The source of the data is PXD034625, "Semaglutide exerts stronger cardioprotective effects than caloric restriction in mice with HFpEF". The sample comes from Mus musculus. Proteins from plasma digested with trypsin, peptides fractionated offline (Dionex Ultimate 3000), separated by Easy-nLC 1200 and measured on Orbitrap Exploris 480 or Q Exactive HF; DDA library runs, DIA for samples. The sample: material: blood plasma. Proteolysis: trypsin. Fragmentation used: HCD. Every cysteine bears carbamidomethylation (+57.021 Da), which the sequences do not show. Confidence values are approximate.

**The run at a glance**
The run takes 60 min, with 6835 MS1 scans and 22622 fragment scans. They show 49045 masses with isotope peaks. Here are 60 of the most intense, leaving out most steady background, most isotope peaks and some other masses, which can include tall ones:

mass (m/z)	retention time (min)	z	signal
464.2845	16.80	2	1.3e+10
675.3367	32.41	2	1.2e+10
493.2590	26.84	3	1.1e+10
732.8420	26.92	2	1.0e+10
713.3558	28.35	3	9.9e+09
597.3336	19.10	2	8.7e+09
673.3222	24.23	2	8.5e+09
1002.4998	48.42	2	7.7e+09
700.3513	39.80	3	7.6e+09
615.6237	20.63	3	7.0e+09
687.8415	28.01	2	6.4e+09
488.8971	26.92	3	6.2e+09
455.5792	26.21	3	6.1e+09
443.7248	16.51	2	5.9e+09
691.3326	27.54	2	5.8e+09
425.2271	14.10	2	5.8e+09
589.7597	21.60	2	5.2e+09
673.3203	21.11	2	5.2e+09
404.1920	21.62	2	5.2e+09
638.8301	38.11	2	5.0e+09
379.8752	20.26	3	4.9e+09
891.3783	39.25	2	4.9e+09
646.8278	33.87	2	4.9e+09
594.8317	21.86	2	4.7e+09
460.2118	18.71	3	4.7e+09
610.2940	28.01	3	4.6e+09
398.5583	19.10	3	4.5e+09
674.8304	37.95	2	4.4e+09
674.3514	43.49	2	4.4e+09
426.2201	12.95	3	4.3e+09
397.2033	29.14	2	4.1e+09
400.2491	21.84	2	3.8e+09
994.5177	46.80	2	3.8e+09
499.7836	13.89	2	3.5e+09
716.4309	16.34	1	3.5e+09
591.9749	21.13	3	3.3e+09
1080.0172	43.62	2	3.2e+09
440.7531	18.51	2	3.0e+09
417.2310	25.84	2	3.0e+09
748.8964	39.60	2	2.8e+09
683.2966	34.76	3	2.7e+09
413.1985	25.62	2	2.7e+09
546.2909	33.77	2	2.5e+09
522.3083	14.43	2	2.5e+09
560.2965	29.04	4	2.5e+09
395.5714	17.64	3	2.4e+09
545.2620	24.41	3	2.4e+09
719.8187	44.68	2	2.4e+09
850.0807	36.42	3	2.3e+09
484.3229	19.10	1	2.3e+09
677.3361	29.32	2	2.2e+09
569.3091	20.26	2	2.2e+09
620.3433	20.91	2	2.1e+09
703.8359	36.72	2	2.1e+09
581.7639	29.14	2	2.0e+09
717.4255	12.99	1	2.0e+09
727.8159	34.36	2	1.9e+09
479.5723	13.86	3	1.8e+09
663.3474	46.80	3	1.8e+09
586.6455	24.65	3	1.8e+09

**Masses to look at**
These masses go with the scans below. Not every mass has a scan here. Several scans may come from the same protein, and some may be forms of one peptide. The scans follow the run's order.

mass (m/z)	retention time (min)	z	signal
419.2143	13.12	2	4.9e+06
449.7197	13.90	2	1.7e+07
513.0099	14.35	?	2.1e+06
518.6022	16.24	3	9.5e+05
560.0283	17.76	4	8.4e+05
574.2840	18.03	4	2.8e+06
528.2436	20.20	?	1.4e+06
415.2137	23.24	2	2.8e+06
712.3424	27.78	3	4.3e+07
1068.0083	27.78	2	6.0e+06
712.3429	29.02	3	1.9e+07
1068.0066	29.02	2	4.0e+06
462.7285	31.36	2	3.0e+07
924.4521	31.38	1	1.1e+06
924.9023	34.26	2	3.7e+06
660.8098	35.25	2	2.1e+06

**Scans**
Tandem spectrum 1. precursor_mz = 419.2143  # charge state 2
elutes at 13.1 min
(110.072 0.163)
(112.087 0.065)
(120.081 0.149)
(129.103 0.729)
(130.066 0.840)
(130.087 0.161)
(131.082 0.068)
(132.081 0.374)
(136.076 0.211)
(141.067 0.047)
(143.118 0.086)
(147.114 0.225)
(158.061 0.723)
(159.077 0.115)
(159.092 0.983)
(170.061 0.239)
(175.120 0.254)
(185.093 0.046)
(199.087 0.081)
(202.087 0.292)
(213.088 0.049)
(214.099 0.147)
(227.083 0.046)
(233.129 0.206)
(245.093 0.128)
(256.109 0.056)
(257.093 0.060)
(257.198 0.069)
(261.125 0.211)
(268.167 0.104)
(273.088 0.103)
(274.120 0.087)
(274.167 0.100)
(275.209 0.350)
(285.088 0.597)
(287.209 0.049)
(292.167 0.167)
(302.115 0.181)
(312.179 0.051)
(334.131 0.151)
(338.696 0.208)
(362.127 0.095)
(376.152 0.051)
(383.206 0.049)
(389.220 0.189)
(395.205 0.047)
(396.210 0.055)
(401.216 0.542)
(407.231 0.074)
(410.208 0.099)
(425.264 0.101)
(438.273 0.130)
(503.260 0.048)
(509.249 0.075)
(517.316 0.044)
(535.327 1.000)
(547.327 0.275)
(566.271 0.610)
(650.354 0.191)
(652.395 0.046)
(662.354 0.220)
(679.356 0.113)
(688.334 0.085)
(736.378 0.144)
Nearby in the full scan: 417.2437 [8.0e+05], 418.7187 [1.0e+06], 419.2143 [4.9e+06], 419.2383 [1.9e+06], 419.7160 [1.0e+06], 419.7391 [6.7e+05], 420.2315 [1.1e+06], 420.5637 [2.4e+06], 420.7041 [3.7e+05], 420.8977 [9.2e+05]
Suggested sequence: TGIGNGYR
Assignment confidence: 90%
Protein: Plasminogen (Plg, P20918)
Explained peaks:
y1 +R 175.120
y3 +GY 395.205
y4 +N 509.249
y5 +G 566.271
y6 +I 679.356
y7 +G 736.378
b2 +TG 159.077
b2-H2O 141.067
a2 131.082
precursor-H2O++ 410.208
Imm-R-NH3 112.087
Imm-Y 136.076

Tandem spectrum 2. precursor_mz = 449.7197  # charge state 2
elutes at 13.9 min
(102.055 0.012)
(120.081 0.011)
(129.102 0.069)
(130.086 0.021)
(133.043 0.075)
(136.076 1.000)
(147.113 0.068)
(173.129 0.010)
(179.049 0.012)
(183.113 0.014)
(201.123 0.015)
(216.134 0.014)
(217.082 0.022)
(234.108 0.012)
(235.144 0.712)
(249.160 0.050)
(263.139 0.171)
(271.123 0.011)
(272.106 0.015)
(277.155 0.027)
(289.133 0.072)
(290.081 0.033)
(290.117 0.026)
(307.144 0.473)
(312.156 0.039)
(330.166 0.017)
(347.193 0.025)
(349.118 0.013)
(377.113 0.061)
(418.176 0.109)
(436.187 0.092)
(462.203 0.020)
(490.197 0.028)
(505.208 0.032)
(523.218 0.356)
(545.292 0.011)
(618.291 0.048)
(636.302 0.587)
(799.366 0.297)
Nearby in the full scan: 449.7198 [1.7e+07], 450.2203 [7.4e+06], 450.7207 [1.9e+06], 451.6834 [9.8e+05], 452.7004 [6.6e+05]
Suggested sequence: VYLSECK
Assignment confidence: 99%
Protein: Plasminogen (Plg, P20918)
Explained peaks:
y1 +K 147.113
y2 +C 307.144
y3 +E 436.187
y4 +S 523.218
y5 +L 636.302
y6 +Y 799.366
b2 +VY 263.139
y1-H2O 129.102
y1-NH3 130.086
y2-H2O 289.133
y2-NH3 290.117
y3-H2O 418.176
y4-H2O 505.208
y5-H2O 618.291
a2 235.144
internal LS-CO 173.129
internal LS-H2O 183.113
internal LS 201.123
internal SE 217.082
internal YL-CO 249.160
internal YL 277.155
internal EC 290.081
internal LSE-H2O 312.156
internal LSE 330.166
internal SEC 377.113
internal LSEC 490.197
Imm-E 102.055
Imm-C(cam) 133.043
Imm-Y 136.076

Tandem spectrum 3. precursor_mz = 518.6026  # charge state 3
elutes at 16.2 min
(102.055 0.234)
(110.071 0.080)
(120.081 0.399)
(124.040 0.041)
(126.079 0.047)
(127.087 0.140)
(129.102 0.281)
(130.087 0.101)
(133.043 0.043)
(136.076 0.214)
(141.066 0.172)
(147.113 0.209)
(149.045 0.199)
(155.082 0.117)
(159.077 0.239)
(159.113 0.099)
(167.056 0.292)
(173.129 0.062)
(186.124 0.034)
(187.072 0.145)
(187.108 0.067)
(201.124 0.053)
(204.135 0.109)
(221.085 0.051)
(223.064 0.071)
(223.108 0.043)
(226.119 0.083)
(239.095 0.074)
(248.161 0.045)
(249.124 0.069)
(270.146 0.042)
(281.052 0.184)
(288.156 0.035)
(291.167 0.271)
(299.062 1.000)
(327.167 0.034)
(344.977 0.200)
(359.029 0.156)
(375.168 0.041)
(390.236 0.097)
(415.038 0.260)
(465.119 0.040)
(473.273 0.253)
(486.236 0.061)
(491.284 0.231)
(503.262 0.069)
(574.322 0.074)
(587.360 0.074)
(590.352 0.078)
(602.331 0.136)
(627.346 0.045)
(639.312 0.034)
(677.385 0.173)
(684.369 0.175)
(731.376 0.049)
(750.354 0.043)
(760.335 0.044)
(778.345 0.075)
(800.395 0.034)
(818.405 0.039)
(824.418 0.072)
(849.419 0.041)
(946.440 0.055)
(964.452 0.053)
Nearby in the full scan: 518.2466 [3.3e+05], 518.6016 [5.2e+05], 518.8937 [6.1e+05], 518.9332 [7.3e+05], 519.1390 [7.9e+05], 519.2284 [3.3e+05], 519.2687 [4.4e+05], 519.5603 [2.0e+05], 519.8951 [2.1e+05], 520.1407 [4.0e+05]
Suggested sequence: GENYRGTVSVTVSGK
Assignment confidence: 99%
Protein: Plasminogen (Plg, P20918)
Explained peaks:
y1 +K 147.113
y2 +G 204.135
y3 +S 291.167
y4 +V 390.236
y5 +T 491.284
y6 +V 590.352
y7 +S 677.385
y12++ 627.346
y13++ +N 684.369
b2 +GE 187.072
b7 778.345
b9 +VS 964.452
y1-H2O 129.102
y1-NH3 130.087
y2-H2O 186.124
y2-NH3 187.108
y5-H2O 473.273
b7-H2O 760.335
b9-H2O 946.440
a2 159.077
a7 750.354
internal TVS-H2O 270.146
internal TVS 288.156
Imm-E 102.055
Imm-Y 136.076

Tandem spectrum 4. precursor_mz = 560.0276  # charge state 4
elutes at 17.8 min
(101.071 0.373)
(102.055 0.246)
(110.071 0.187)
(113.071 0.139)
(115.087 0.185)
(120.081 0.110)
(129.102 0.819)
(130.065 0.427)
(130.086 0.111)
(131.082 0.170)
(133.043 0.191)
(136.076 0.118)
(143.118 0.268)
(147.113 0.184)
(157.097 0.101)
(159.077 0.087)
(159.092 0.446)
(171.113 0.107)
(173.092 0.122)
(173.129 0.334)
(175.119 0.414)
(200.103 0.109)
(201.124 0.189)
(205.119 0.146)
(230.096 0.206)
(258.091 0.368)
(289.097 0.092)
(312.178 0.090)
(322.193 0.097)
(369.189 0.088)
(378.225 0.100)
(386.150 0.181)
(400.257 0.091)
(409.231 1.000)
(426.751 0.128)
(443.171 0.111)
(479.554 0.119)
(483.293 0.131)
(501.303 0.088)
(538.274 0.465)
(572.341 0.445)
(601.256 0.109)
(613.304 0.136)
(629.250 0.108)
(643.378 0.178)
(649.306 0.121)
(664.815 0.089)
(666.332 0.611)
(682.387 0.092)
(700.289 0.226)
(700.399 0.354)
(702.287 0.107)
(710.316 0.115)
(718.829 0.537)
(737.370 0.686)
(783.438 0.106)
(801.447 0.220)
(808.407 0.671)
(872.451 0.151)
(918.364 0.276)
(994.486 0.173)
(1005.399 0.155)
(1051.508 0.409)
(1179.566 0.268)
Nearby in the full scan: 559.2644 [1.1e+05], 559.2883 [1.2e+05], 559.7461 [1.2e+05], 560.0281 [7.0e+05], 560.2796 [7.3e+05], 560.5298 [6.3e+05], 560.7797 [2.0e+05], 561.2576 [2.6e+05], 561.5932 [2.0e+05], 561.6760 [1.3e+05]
Suggested sequence: KTAVTAAGTPCQGWAAQEPHR
Assignment confidence: 99%
Protein: Plasminogen (Plg, P20918)
Explained peaks:
y1 +R 175.119
y2 +H 312.178
y3 +P 409.231
y3++ 205.119
y4 +E 538.274
y5 +Q 666.332
y6 +A 737.370
y6++ 369.189
y7 +A 808.407
y8 +W 994.486
y9 +G 1051.508
y10 +Q 1179.566
y12++ +PC 718.829
y12+++ 479.554
b4 400.257
b5 +T 501.303
b6 +A 572.341
b7 +A 643.378
b7++ 322.193
b8 +G 700.399
b9 +T 801.447
y5-NH3 649.306
y12-NH3++ 710.316
b5-H2O 483.293
b8-H2O 682.387
b9-H2O 783.438
b13-H2O++ 613.304
internal GT-CO 131.082
internal AV-CO 143.118
internal GT 159.077
internal AV 171.113
internal TA 173.092
internal VT-CO 173.129
internal AQ 200.103
internal VT 201.124
internal PC-CO 230.096
internal PC 258.091
internal CQ 289.097
internal PCQ 386.150
internal PCQG 443.171
internal PCQGW 629.250
internal PCQGWA 700.289
Imm-Q 101.071
Imm-E 102.055
Imm-H 110.071
Imm-C(cam) 133.043
Imm-W 159.092

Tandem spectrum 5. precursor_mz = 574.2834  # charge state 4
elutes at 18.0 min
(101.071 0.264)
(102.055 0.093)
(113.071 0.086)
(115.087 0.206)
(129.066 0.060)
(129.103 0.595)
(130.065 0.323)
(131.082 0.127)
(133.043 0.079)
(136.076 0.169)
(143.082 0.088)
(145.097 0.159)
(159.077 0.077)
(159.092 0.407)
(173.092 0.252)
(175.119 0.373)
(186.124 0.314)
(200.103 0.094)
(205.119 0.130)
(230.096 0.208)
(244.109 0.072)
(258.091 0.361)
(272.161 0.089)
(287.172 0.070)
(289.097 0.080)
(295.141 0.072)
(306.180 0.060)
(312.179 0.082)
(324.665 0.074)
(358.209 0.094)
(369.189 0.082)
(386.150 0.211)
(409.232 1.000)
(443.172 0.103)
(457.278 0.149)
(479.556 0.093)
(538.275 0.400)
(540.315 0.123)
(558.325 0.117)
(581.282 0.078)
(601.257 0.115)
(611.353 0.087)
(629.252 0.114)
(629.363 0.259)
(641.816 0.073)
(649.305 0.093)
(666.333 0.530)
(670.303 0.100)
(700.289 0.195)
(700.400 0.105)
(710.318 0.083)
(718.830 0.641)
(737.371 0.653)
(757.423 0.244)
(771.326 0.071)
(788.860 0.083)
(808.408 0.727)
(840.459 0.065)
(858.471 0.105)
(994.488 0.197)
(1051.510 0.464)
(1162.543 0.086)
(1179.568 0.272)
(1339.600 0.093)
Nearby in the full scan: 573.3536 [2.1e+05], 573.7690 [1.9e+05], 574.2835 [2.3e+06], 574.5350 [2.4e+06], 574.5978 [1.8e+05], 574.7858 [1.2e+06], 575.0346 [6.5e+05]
Relative to scan 4, the neutral mass is about 57.02 Da heavier. The peaks in common include scan 4's y6, y6++, y7, y8, y9, y10, y12++ and y12+++. Shifted by that mass: scan 4's b4 to 457.278 (b5 here), b5 to 558.325 (b6 here), b6 to 629.363 (b7 here), b7 to 700.400 (b8 here), b8 to 757.423 (b9 here).
Suggested sequence: GKTAVTAAGTPCQGWAAQEPHR
Assignment confidence: 99%
Protein: Plasminogen (Plg, P20918)
Explained peaks:
y1 +R 175.119
y2 +H 312.179
y3 +P 409.232
y3++ 205.119
y4 +E 538.275
y5 +Q 666.333
y6 +A 737.371
y6++ 369.189
y7 +A 808.408
y8 +W 994.488
y9 +G 1051.510
y10 +Q 1179.568
y11 +C 1339.600
y11++ 670.303
y12++ +P 718.830
y12+++ 479.556
b2 +GK 186.124
b3 +T 287.172
b4 +A 358.209
b5 +V 457.278
b6 +T 558.325
b7 +A 629.363
b8 +A 700.400
b9 +G 757.423
b10 +T 858.471
y5-NH3 649.305
y5-H2O++ 324.665
y10-NH3 1162.543
y10-H2O++ 581.282
y12-NH3++ 710.318
y14-H2O++ 788.860
b6-H2O 540.315
b7-H2O 611.353
b7-H2O++ 306.180
b10-H2O 840.459
b14-H2O++ 641.816
internal AA-CO 115.087
internal AG 129.066
internal GT-CO 131.082
internal AA 143.082
internal TA-CO 145.097
internal GT 159.077
internal TA 173.092
internal AQ 200.103
internal PC-CO 230.096
internal GW 244.109
internal PC 258.091
internal TAV 272.161
internal CQ 289.097
internal PCQ 386.150
internal PCQG 443.172
internal PCQGW 629.252
internal PCQGWA 700.289
Imm-Q 101.071
Imm-E 102.055
Imm-C(cam) 133.043
Imm-W 159.092

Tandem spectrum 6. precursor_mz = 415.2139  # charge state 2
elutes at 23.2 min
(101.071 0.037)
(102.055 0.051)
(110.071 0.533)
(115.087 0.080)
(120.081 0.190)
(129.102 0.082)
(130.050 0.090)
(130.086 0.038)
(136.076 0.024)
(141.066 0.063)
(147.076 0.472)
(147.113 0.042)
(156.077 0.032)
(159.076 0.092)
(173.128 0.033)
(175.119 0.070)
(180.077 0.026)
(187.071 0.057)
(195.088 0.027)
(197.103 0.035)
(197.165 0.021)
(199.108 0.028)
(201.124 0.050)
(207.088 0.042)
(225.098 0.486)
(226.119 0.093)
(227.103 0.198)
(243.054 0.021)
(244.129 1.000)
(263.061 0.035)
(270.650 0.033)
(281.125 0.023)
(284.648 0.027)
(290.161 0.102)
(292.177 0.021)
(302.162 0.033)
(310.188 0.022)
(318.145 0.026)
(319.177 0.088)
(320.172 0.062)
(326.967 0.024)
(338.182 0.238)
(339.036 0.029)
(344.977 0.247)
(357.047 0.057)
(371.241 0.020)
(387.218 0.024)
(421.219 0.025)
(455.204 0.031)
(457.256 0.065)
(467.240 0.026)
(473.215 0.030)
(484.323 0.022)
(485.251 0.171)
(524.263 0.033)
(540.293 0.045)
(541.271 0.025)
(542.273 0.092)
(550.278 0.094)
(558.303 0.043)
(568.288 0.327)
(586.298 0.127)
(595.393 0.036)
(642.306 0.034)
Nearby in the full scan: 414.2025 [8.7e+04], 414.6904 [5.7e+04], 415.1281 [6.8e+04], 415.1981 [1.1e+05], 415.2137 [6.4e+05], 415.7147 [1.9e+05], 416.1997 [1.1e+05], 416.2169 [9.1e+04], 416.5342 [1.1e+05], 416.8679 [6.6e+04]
Suggested sequence: HSIFTPQ
Assignment confidence: 98%
Protein: Plasminogen (Plg, P20918)
Explained peaks:
y1 +Q 147.076
y2 +P 244.129
b2 +HS 225.098
b3 +I 338.182
b4 +F 485.251
b5 +T 586.298
y1-NH3 130.050
y2-H2O 226.119
y2-NH3 227.103
b2-H2O 207.088
b3-H2O 320.172
b4-H2O 467.240
b5-H2O 568.288
b5-H2O++ 284.648
a2 197.103
a3 310.188
a4 457.256
a5 558.303
internal SI-CO 173.128
internal TP 199.108
internal SI 201.124
Imm-Q 101.071
Imm-H 110.071
Imm-F 120.081

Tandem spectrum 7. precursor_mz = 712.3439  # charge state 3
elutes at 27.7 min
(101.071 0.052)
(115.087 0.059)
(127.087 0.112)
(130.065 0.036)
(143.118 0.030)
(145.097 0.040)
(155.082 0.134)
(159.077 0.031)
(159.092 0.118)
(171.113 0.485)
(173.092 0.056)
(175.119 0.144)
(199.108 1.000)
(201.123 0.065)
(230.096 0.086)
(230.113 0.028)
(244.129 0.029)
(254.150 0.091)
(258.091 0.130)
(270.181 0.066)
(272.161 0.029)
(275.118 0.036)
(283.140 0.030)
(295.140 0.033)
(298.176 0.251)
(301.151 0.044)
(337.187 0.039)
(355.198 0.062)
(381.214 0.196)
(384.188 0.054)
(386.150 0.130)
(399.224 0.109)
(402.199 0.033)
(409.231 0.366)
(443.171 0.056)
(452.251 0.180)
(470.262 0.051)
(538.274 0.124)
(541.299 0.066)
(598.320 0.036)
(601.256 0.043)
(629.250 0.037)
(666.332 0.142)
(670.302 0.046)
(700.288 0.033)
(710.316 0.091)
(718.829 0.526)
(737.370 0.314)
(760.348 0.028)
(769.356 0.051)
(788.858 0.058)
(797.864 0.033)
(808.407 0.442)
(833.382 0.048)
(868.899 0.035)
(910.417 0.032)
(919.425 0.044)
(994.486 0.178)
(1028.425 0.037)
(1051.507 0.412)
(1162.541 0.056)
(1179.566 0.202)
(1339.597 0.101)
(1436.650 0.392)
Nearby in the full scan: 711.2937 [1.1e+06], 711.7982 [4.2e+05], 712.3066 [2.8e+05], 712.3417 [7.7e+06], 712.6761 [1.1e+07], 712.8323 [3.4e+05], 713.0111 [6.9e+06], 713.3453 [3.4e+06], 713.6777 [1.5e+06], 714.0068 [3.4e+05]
Relative to scan 4, the neutral mass is about 102.07 Da lighter. Recurring here: that scan's y4, y5, y6, y7, y8, y9, y10 and y12++. Moved by the same mass: that scan's b4 to 298.176 (b3 here), b5 to 399.224 (b4 here), b6 to 470.262 (b5 here), b7 to 541.299 (b6 here), b8 to 598.320 (b7 here).
Suggested sequence: [+26.0157]-TAVTAAGTPCQGWAAQEPHR
Assignment confidence: 80%
Next best: something unlisted, probability 20%
Protein: Plasminogen (Plg, P20918), if the peptide is right
Explained peaks:
y1 +R 175.119
y3 +PH 409.231
y4 +E 538.274
y5 +Q 666.332
y6 +A 737.370
y7 +A 808.407
y8 +W 994.486
y9 +G 1051.507
y10 +Q 1179.566
y11 +C 1339.597
y11++ 670.302
y12 +P 1436.650
y12++ 718.829
y13++ +T 769.356
y14++ +G 797.864
y15++ +A 833.382
y16++ +A 868.899
y17++ +T 919.425
b2 +[+26.0157]-TA 199.108
b3 +V 298.176
b4 +T 399.224
b5 +A 470.262
b6 +A 541.299
b7 +G 598.320
y10-NH3 1162.541
y12-NH3++ 710.316
y13-H2O++ 760.348
y14-H2O++ 788.858
y17-H2O++ 910.417
b4-H2O 381.214
b5-H2O 452.251
a2 171.113
a3 270.181
internal TA-CO 145.097
internal TA-H2O 155.082
internal GT 159.077
internal TA 173.092
internal VT 201.123
internal PC-CO 230.096
internal AGT 230.113
internal TAA 244.129
internal AVT-H2O 254.150
internal PC 258.091
internal AVT 272.161
internal TAAG 301.151
internal PCQ 386.150
internal PCQG 443.171
internal PCQGW 629.250
internal PCQGWA 700.288
Imm-Q 101.071
Imm-W 159.092

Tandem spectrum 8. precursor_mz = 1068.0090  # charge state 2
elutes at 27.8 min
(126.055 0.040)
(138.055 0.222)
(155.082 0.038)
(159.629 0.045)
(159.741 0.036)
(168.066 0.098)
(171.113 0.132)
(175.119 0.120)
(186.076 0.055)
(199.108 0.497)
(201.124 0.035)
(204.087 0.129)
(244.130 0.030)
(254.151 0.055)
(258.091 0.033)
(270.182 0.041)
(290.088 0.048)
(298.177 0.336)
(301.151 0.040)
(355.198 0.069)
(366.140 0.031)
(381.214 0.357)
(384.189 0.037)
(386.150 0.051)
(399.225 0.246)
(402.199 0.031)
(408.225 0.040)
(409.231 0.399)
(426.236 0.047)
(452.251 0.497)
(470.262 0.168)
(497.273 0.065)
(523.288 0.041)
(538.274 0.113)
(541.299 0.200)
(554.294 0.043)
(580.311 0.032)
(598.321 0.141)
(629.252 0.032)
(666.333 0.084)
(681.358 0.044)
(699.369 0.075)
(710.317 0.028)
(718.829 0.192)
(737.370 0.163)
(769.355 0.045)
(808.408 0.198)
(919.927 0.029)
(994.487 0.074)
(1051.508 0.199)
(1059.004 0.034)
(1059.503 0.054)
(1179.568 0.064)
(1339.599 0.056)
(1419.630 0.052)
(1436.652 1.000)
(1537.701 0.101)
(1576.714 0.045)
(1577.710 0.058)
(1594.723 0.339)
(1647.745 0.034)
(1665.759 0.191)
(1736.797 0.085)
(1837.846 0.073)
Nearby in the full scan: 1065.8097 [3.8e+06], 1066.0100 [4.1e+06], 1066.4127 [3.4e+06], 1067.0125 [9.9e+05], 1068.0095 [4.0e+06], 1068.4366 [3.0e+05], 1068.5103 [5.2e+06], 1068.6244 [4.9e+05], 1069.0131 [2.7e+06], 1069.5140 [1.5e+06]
Relative to scan 4, the neutral mass is about 102.08 Da lighter. Recurring here: that scan's y4, y5, y6, y7, y8, y9, y10 and y12++. Moved by the same mass: that scan's b4 to 298.177 (b3 here), b5 to 399.225 (b4 here), b6 to 470.262 (b5 here), b7 to 541.299 (b6 here), b8 to 598.321 (b7 here).
Suggested sequence: [+26.0157]-TAVTAAGTPCQGWAAQEPHR
Assignment confidence: 90%
Protein: Plasminogen (Plg, P20918)
Explained peaks:
y1 +R 175.119
y3 +PH 409.231
y4 +E 538.274
y5 +Q 666.333
y6 +A 737.370
y7 +A 808.408
y8 +W 994.487
y9 +G 1051.508
y10 +Q 1179.568
y11 +C 1339.599
y12 +P 1436.652
y12++ 718.829
y13 +T 1537.701
y13++ 769.355
y14 +G 1594.723
y15 +A 1665.759
y16 +A 1736.797
y17 +T 1837.846
b2 +[+26.0157]-TA 199.108
b3 +V 298.177
b4 +T 399.225
b5 +A 470.262
b6 +A 541.299
b7 +G 598.321
b8 +T 699.369
y12-NH3 1419.630
y12-NH3++ 710.317
y14-H2O 1576.714
y15-H2O 1647.745
b4-H2O 381.214
b5-H2O 452.251
b6-H2O 523.288
b7-H2O 580.311
b8-H2O 681.358
a2 171.113
a3 270.182
precursor-H2O++ 1059.004
precursor-NH3++ 1059.503
internal VT 201.124
internal TAA 244.130
internal PC 258.091
internal TAAG 301.151
internal PCQ 386.150
internal PCQGW 629.252
y14-H2O iso1 1577.710

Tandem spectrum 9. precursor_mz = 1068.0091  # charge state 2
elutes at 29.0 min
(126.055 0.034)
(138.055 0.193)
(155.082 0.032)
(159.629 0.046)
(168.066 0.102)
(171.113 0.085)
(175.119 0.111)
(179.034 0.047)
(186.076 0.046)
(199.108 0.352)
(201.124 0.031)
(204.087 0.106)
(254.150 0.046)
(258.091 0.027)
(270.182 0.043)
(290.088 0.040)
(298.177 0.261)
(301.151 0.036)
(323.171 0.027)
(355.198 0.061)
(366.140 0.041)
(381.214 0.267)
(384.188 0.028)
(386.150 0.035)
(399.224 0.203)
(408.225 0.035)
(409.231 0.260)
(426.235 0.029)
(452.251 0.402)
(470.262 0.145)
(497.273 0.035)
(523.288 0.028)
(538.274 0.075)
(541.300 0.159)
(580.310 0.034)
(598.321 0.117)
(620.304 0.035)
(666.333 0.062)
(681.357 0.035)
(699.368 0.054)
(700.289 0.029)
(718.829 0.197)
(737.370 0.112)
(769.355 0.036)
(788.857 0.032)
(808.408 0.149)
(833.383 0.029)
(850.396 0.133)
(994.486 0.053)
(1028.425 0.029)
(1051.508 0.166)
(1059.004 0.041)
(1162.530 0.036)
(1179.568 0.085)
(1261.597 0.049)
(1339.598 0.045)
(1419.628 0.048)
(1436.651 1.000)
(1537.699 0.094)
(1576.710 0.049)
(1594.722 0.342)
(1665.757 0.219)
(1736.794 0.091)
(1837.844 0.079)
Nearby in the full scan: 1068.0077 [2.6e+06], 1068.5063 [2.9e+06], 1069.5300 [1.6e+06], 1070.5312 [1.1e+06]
The same precursor as scan 8. The peaks in common include scan 8's y12, y12++, y13, y13++, y14, y15, y16 and y17.
Suggested sequence: [+26.0157]-TAVTAAGTPCQGWAAQEPHR
Assignment confidence: 85%
Next best: something unlisted, probability 15%
Protein: Plasminogen (Plg, P20918)
Explained peaks:
y1 +R 175.119
y3 +PH 409.231
y4 +E 538.274
y5 +Q 666.333
y6 +A 737.370
y7 +A 808.408
y8 +W 994.486
y9 +G 1051.508
y10 +Q 1179.568
y11 +C 1339.598
y12 +P 1436.651
y12++ 718.829
y13 +T 1537.699
y13++ 769.355
y14 +G 1594.722
y15 +A 1665.757
y15++ 833.383
y16 +A 1736.794
y17 +T 1837.844
b2 +[+26.0157]-TA 199.108
b3 +V 298.177
b4 +T 399.224
b5 +A 470.262
b6 +A 541.300
b7 +G 598.321
b8 +T 699.368
y10-NH3 1162.530
y12-NH3 1419.628
y14-H2O 1576.710
y14-H2O++ 788.857
b4-H2O 381.214
b5-H2O 452.251
b6-H2O 523.288
b7-H2O 580.310
b8-H2O 681.357
a2 171.113
a3 270.182
precursor-H2O++ 1059.004
internal VT 201.124
internal PC 258.091
internal TAAG 301.151
internal PCQ 386.150
internal PCQGWA 700.289

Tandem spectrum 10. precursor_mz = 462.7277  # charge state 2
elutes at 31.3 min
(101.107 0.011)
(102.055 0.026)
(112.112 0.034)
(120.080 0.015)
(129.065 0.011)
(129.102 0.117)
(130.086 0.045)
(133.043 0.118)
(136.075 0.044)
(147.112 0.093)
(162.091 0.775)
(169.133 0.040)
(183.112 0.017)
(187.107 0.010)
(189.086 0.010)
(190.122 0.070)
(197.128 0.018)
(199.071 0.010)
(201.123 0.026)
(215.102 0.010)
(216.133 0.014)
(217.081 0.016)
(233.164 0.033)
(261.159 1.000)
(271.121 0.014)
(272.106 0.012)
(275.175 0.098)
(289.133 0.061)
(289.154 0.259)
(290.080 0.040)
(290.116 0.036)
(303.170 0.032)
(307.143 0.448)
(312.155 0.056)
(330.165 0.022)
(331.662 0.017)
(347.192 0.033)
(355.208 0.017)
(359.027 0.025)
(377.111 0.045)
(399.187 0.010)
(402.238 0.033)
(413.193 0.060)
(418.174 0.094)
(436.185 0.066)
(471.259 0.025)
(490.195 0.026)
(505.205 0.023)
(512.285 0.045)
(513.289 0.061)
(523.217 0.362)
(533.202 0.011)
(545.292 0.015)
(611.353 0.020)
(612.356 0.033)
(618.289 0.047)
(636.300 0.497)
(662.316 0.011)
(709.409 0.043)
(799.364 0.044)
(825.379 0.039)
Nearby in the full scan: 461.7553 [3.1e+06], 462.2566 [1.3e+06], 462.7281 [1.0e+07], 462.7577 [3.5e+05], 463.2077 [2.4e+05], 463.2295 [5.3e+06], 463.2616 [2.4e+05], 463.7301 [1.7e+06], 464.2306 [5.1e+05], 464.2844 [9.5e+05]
Against scan 2, this peptide measures about 26.02 Da heavier. The peaks in common include that scan's y1, y2, y3, y4, y5 and y6. Moved by the same mass: scan 2's b2 to 289.154.
Suggested sequence: [+26.0157]-VYLSECK
Assignment confidence: 85%
Next best: something unlisted, probability 15%
Protein: Plasminogen (Plg, P20918)
Explained peaks:
y1 +K 147.112
y2 +C 307.143
y3 +E 436.185
y4 +S 523.217
y5 +L 636.300
y6 +Y 799.364
b2 +[+26.0157]-VY 289.154
b3 +L 402.238
y1-H2O 129.102
y1-NH3 130.086
y2-H2O 289.133
y2-NH3 290.116
y3-H2O 418.174
y4-H2O 505.205
y5-H2O 618.289
b4-H2O 471.259
a2 261.159
internal LS-H2O 183.112
internal SE-CO 189.086
internal SE-H2O 199.071
internal LS 201.123
internal SE 217.081
internal EC 290.080
internal LSE-H2O 312.155
internal LSE 330.165
internal SEC 377.111
internal LSEC 490.195
Imm-K 101.107
Imm-E 102.055
Imm-C(cam) 133.043
Imm-Y 136.075

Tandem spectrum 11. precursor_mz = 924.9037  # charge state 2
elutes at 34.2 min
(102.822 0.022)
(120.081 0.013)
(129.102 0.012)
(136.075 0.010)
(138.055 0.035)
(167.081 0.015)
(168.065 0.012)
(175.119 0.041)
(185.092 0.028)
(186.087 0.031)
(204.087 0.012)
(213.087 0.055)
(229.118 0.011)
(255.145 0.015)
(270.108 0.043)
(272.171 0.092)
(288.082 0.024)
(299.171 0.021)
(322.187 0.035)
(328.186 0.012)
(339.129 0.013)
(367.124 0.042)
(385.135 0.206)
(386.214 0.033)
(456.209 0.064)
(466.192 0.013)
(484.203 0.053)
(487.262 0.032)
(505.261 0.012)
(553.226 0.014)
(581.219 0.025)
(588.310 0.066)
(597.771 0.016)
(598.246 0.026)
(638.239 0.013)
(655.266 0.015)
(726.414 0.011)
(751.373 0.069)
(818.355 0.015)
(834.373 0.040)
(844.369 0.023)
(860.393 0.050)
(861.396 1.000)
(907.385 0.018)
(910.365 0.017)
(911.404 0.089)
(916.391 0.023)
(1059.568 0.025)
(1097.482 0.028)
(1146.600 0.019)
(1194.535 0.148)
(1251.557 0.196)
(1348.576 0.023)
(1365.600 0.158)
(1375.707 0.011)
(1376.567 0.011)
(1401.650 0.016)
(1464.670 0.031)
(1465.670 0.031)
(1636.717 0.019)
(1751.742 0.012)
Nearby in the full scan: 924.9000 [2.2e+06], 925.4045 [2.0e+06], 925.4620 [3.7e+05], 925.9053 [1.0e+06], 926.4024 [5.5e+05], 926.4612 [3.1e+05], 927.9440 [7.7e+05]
Suggested sequence: PDGDVNGPWCYTTNPR
Assignment confidence: 99%
Protein: Plasminogen (Plg, P20918)
Explained peaks:
y1 +R 175.119
y2 +P 272.171
y3 +N 386.214
y4 +T 487.262
y5 +T 588.310
y6 +Y 751.373
y7 +C 911.404
y8 +W 1097.482
y9 +P 1194.535
y9++ 597.771
y10 +G 1251.557
y11 +N 1365.600
y12 +V 1464.670
y14 +GD 1636.717
y15 +D 1751.742
b2 +PD 213.087
b3 +G 270.108
b4 +D 385.135
b5 +V 484.203
b6 +N 598.246
b7 +G 655.266
y2-NH3 255.145
y11-NH3 1348.576
b4-H2O 367.124
b5-H2O 466.192
b6-NH3 581.219
b7-NH3 638.239
a2 185.092
a5 456.209
precursor-NH3++ 916.391
internal DGD 288.082
Imm-Y 136.075
y12 iso1 1465.670

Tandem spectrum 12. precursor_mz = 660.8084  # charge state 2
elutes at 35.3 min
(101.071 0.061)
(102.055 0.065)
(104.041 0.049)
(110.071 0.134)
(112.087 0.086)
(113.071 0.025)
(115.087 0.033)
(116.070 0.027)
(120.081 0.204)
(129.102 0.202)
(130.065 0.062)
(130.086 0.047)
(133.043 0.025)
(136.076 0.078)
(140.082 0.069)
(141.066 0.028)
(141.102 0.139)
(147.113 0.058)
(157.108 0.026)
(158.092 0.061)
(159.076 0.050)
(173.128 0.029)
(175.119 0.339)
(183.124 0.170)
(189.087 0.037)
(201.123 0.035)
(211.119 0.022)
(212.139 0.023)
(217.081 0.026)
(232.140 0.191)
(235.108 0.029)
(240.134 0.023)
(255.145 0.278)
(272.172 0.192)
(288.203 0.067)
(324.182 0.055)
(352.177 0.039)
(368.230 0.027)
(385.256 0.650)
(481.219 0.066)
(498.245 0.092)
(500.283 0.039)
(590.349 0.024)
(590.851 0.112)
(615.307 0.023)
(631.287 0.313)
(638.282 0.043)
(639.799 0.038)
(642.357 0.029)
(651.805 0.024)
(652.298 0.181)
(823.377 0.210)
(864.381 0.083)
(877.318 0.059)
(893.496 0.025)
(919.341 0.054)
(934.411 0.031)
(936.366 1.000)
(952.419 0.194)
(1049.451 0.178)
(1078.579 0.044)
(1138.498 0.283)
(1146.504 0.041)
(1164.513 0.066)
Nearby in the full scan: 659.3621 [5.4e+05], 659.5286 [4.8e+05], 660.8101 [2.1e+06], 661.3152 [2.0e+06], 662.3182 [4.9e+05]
Suggested sequence: [+26.0157]-RWEYCDIPR
Assignment confidence: 80%
Next best: something unlisted, probability 20%
Protein: Plasminogen (Plg, P20918), if the peptide is right
Explained peaks:
y1 +R 175.119
y2 +P 272.172
y3 +I 385.256
y4 +D 500.283
y6 +YC 823.377
y7 +E 952.419
y8 +W 1138.498
b1 +[+26.0157]-R 183.124
b3 +WE 498.245
b6 +YCD 936.366
b7 +I 1049.451
b8 +P 1146.504
y1-H2O 157.108
y1-NH3 158.092
y2-NH3 255.145
y3-NH3 368.230
y7-H2O 934.411
b2-NH3 352.177
b3-NH3 481.219
b6-NH3 919.341
precursor-H2O++ 651.805
precursor-NH3++ 652.298
Imm-E 102.055
Imm-R-NH3 112.087
Imm-C(cam) 133.043
Imm-Y 136.076

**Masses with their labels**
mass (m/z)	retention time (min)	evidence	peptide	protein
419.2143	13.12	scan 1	TGIGNGYR	Plg
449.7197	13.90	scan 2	VYLSECK	Plg
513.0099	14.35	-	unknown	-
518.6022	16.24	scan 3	GENYRGTVSVTVSGK	Plg
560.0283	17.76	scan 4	KTAVTAAGTPCQGWAAQEPHR	Plg
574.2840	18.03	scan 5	GKTAVTAAGTPCQGWAAQEPHR	Plg
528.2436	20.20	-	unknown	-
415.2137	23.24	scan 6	HSIFTPQ	Plg
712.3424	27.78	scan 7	[+26.0157]-TAVTAAGTPCQGWAAQEPHR (uncertain)	Plg, if the peptide is right
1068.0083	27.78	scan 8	[+26.0157]-TAVTAAGTPCQGWAAQEPHR	Plg
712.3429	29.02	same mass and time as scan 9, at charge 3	[+26.0157]-TAVTAAGTPCQGWAAQEPHR	Plg
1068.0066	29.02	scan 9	[+26.0157]-TAVTAAGTPCQGWAAQEPHR	Plg
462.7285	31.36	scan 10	[+26.0157]-VYLSECK	Plg
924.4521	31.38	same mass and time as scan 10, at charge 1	[+26.0157]-VYLSECK	Plg
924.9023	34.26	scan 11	PDGDVNGPWCYTTNPR	Plg
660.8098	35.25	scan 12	[+26.0157]-RWEYCDIPR (uncertain)	Plg, if the peptide is right

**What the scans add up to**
- Scans 1, 2, 3, 4, 5, 6, 8, 9, 10 and 11: 8 peptides of Plasminogen (Plg, P20918). These scans cover residues 98-112, 280-294, 491-519 and 534-549 of its 812 residues. Scans 7 and 12 may belong here too.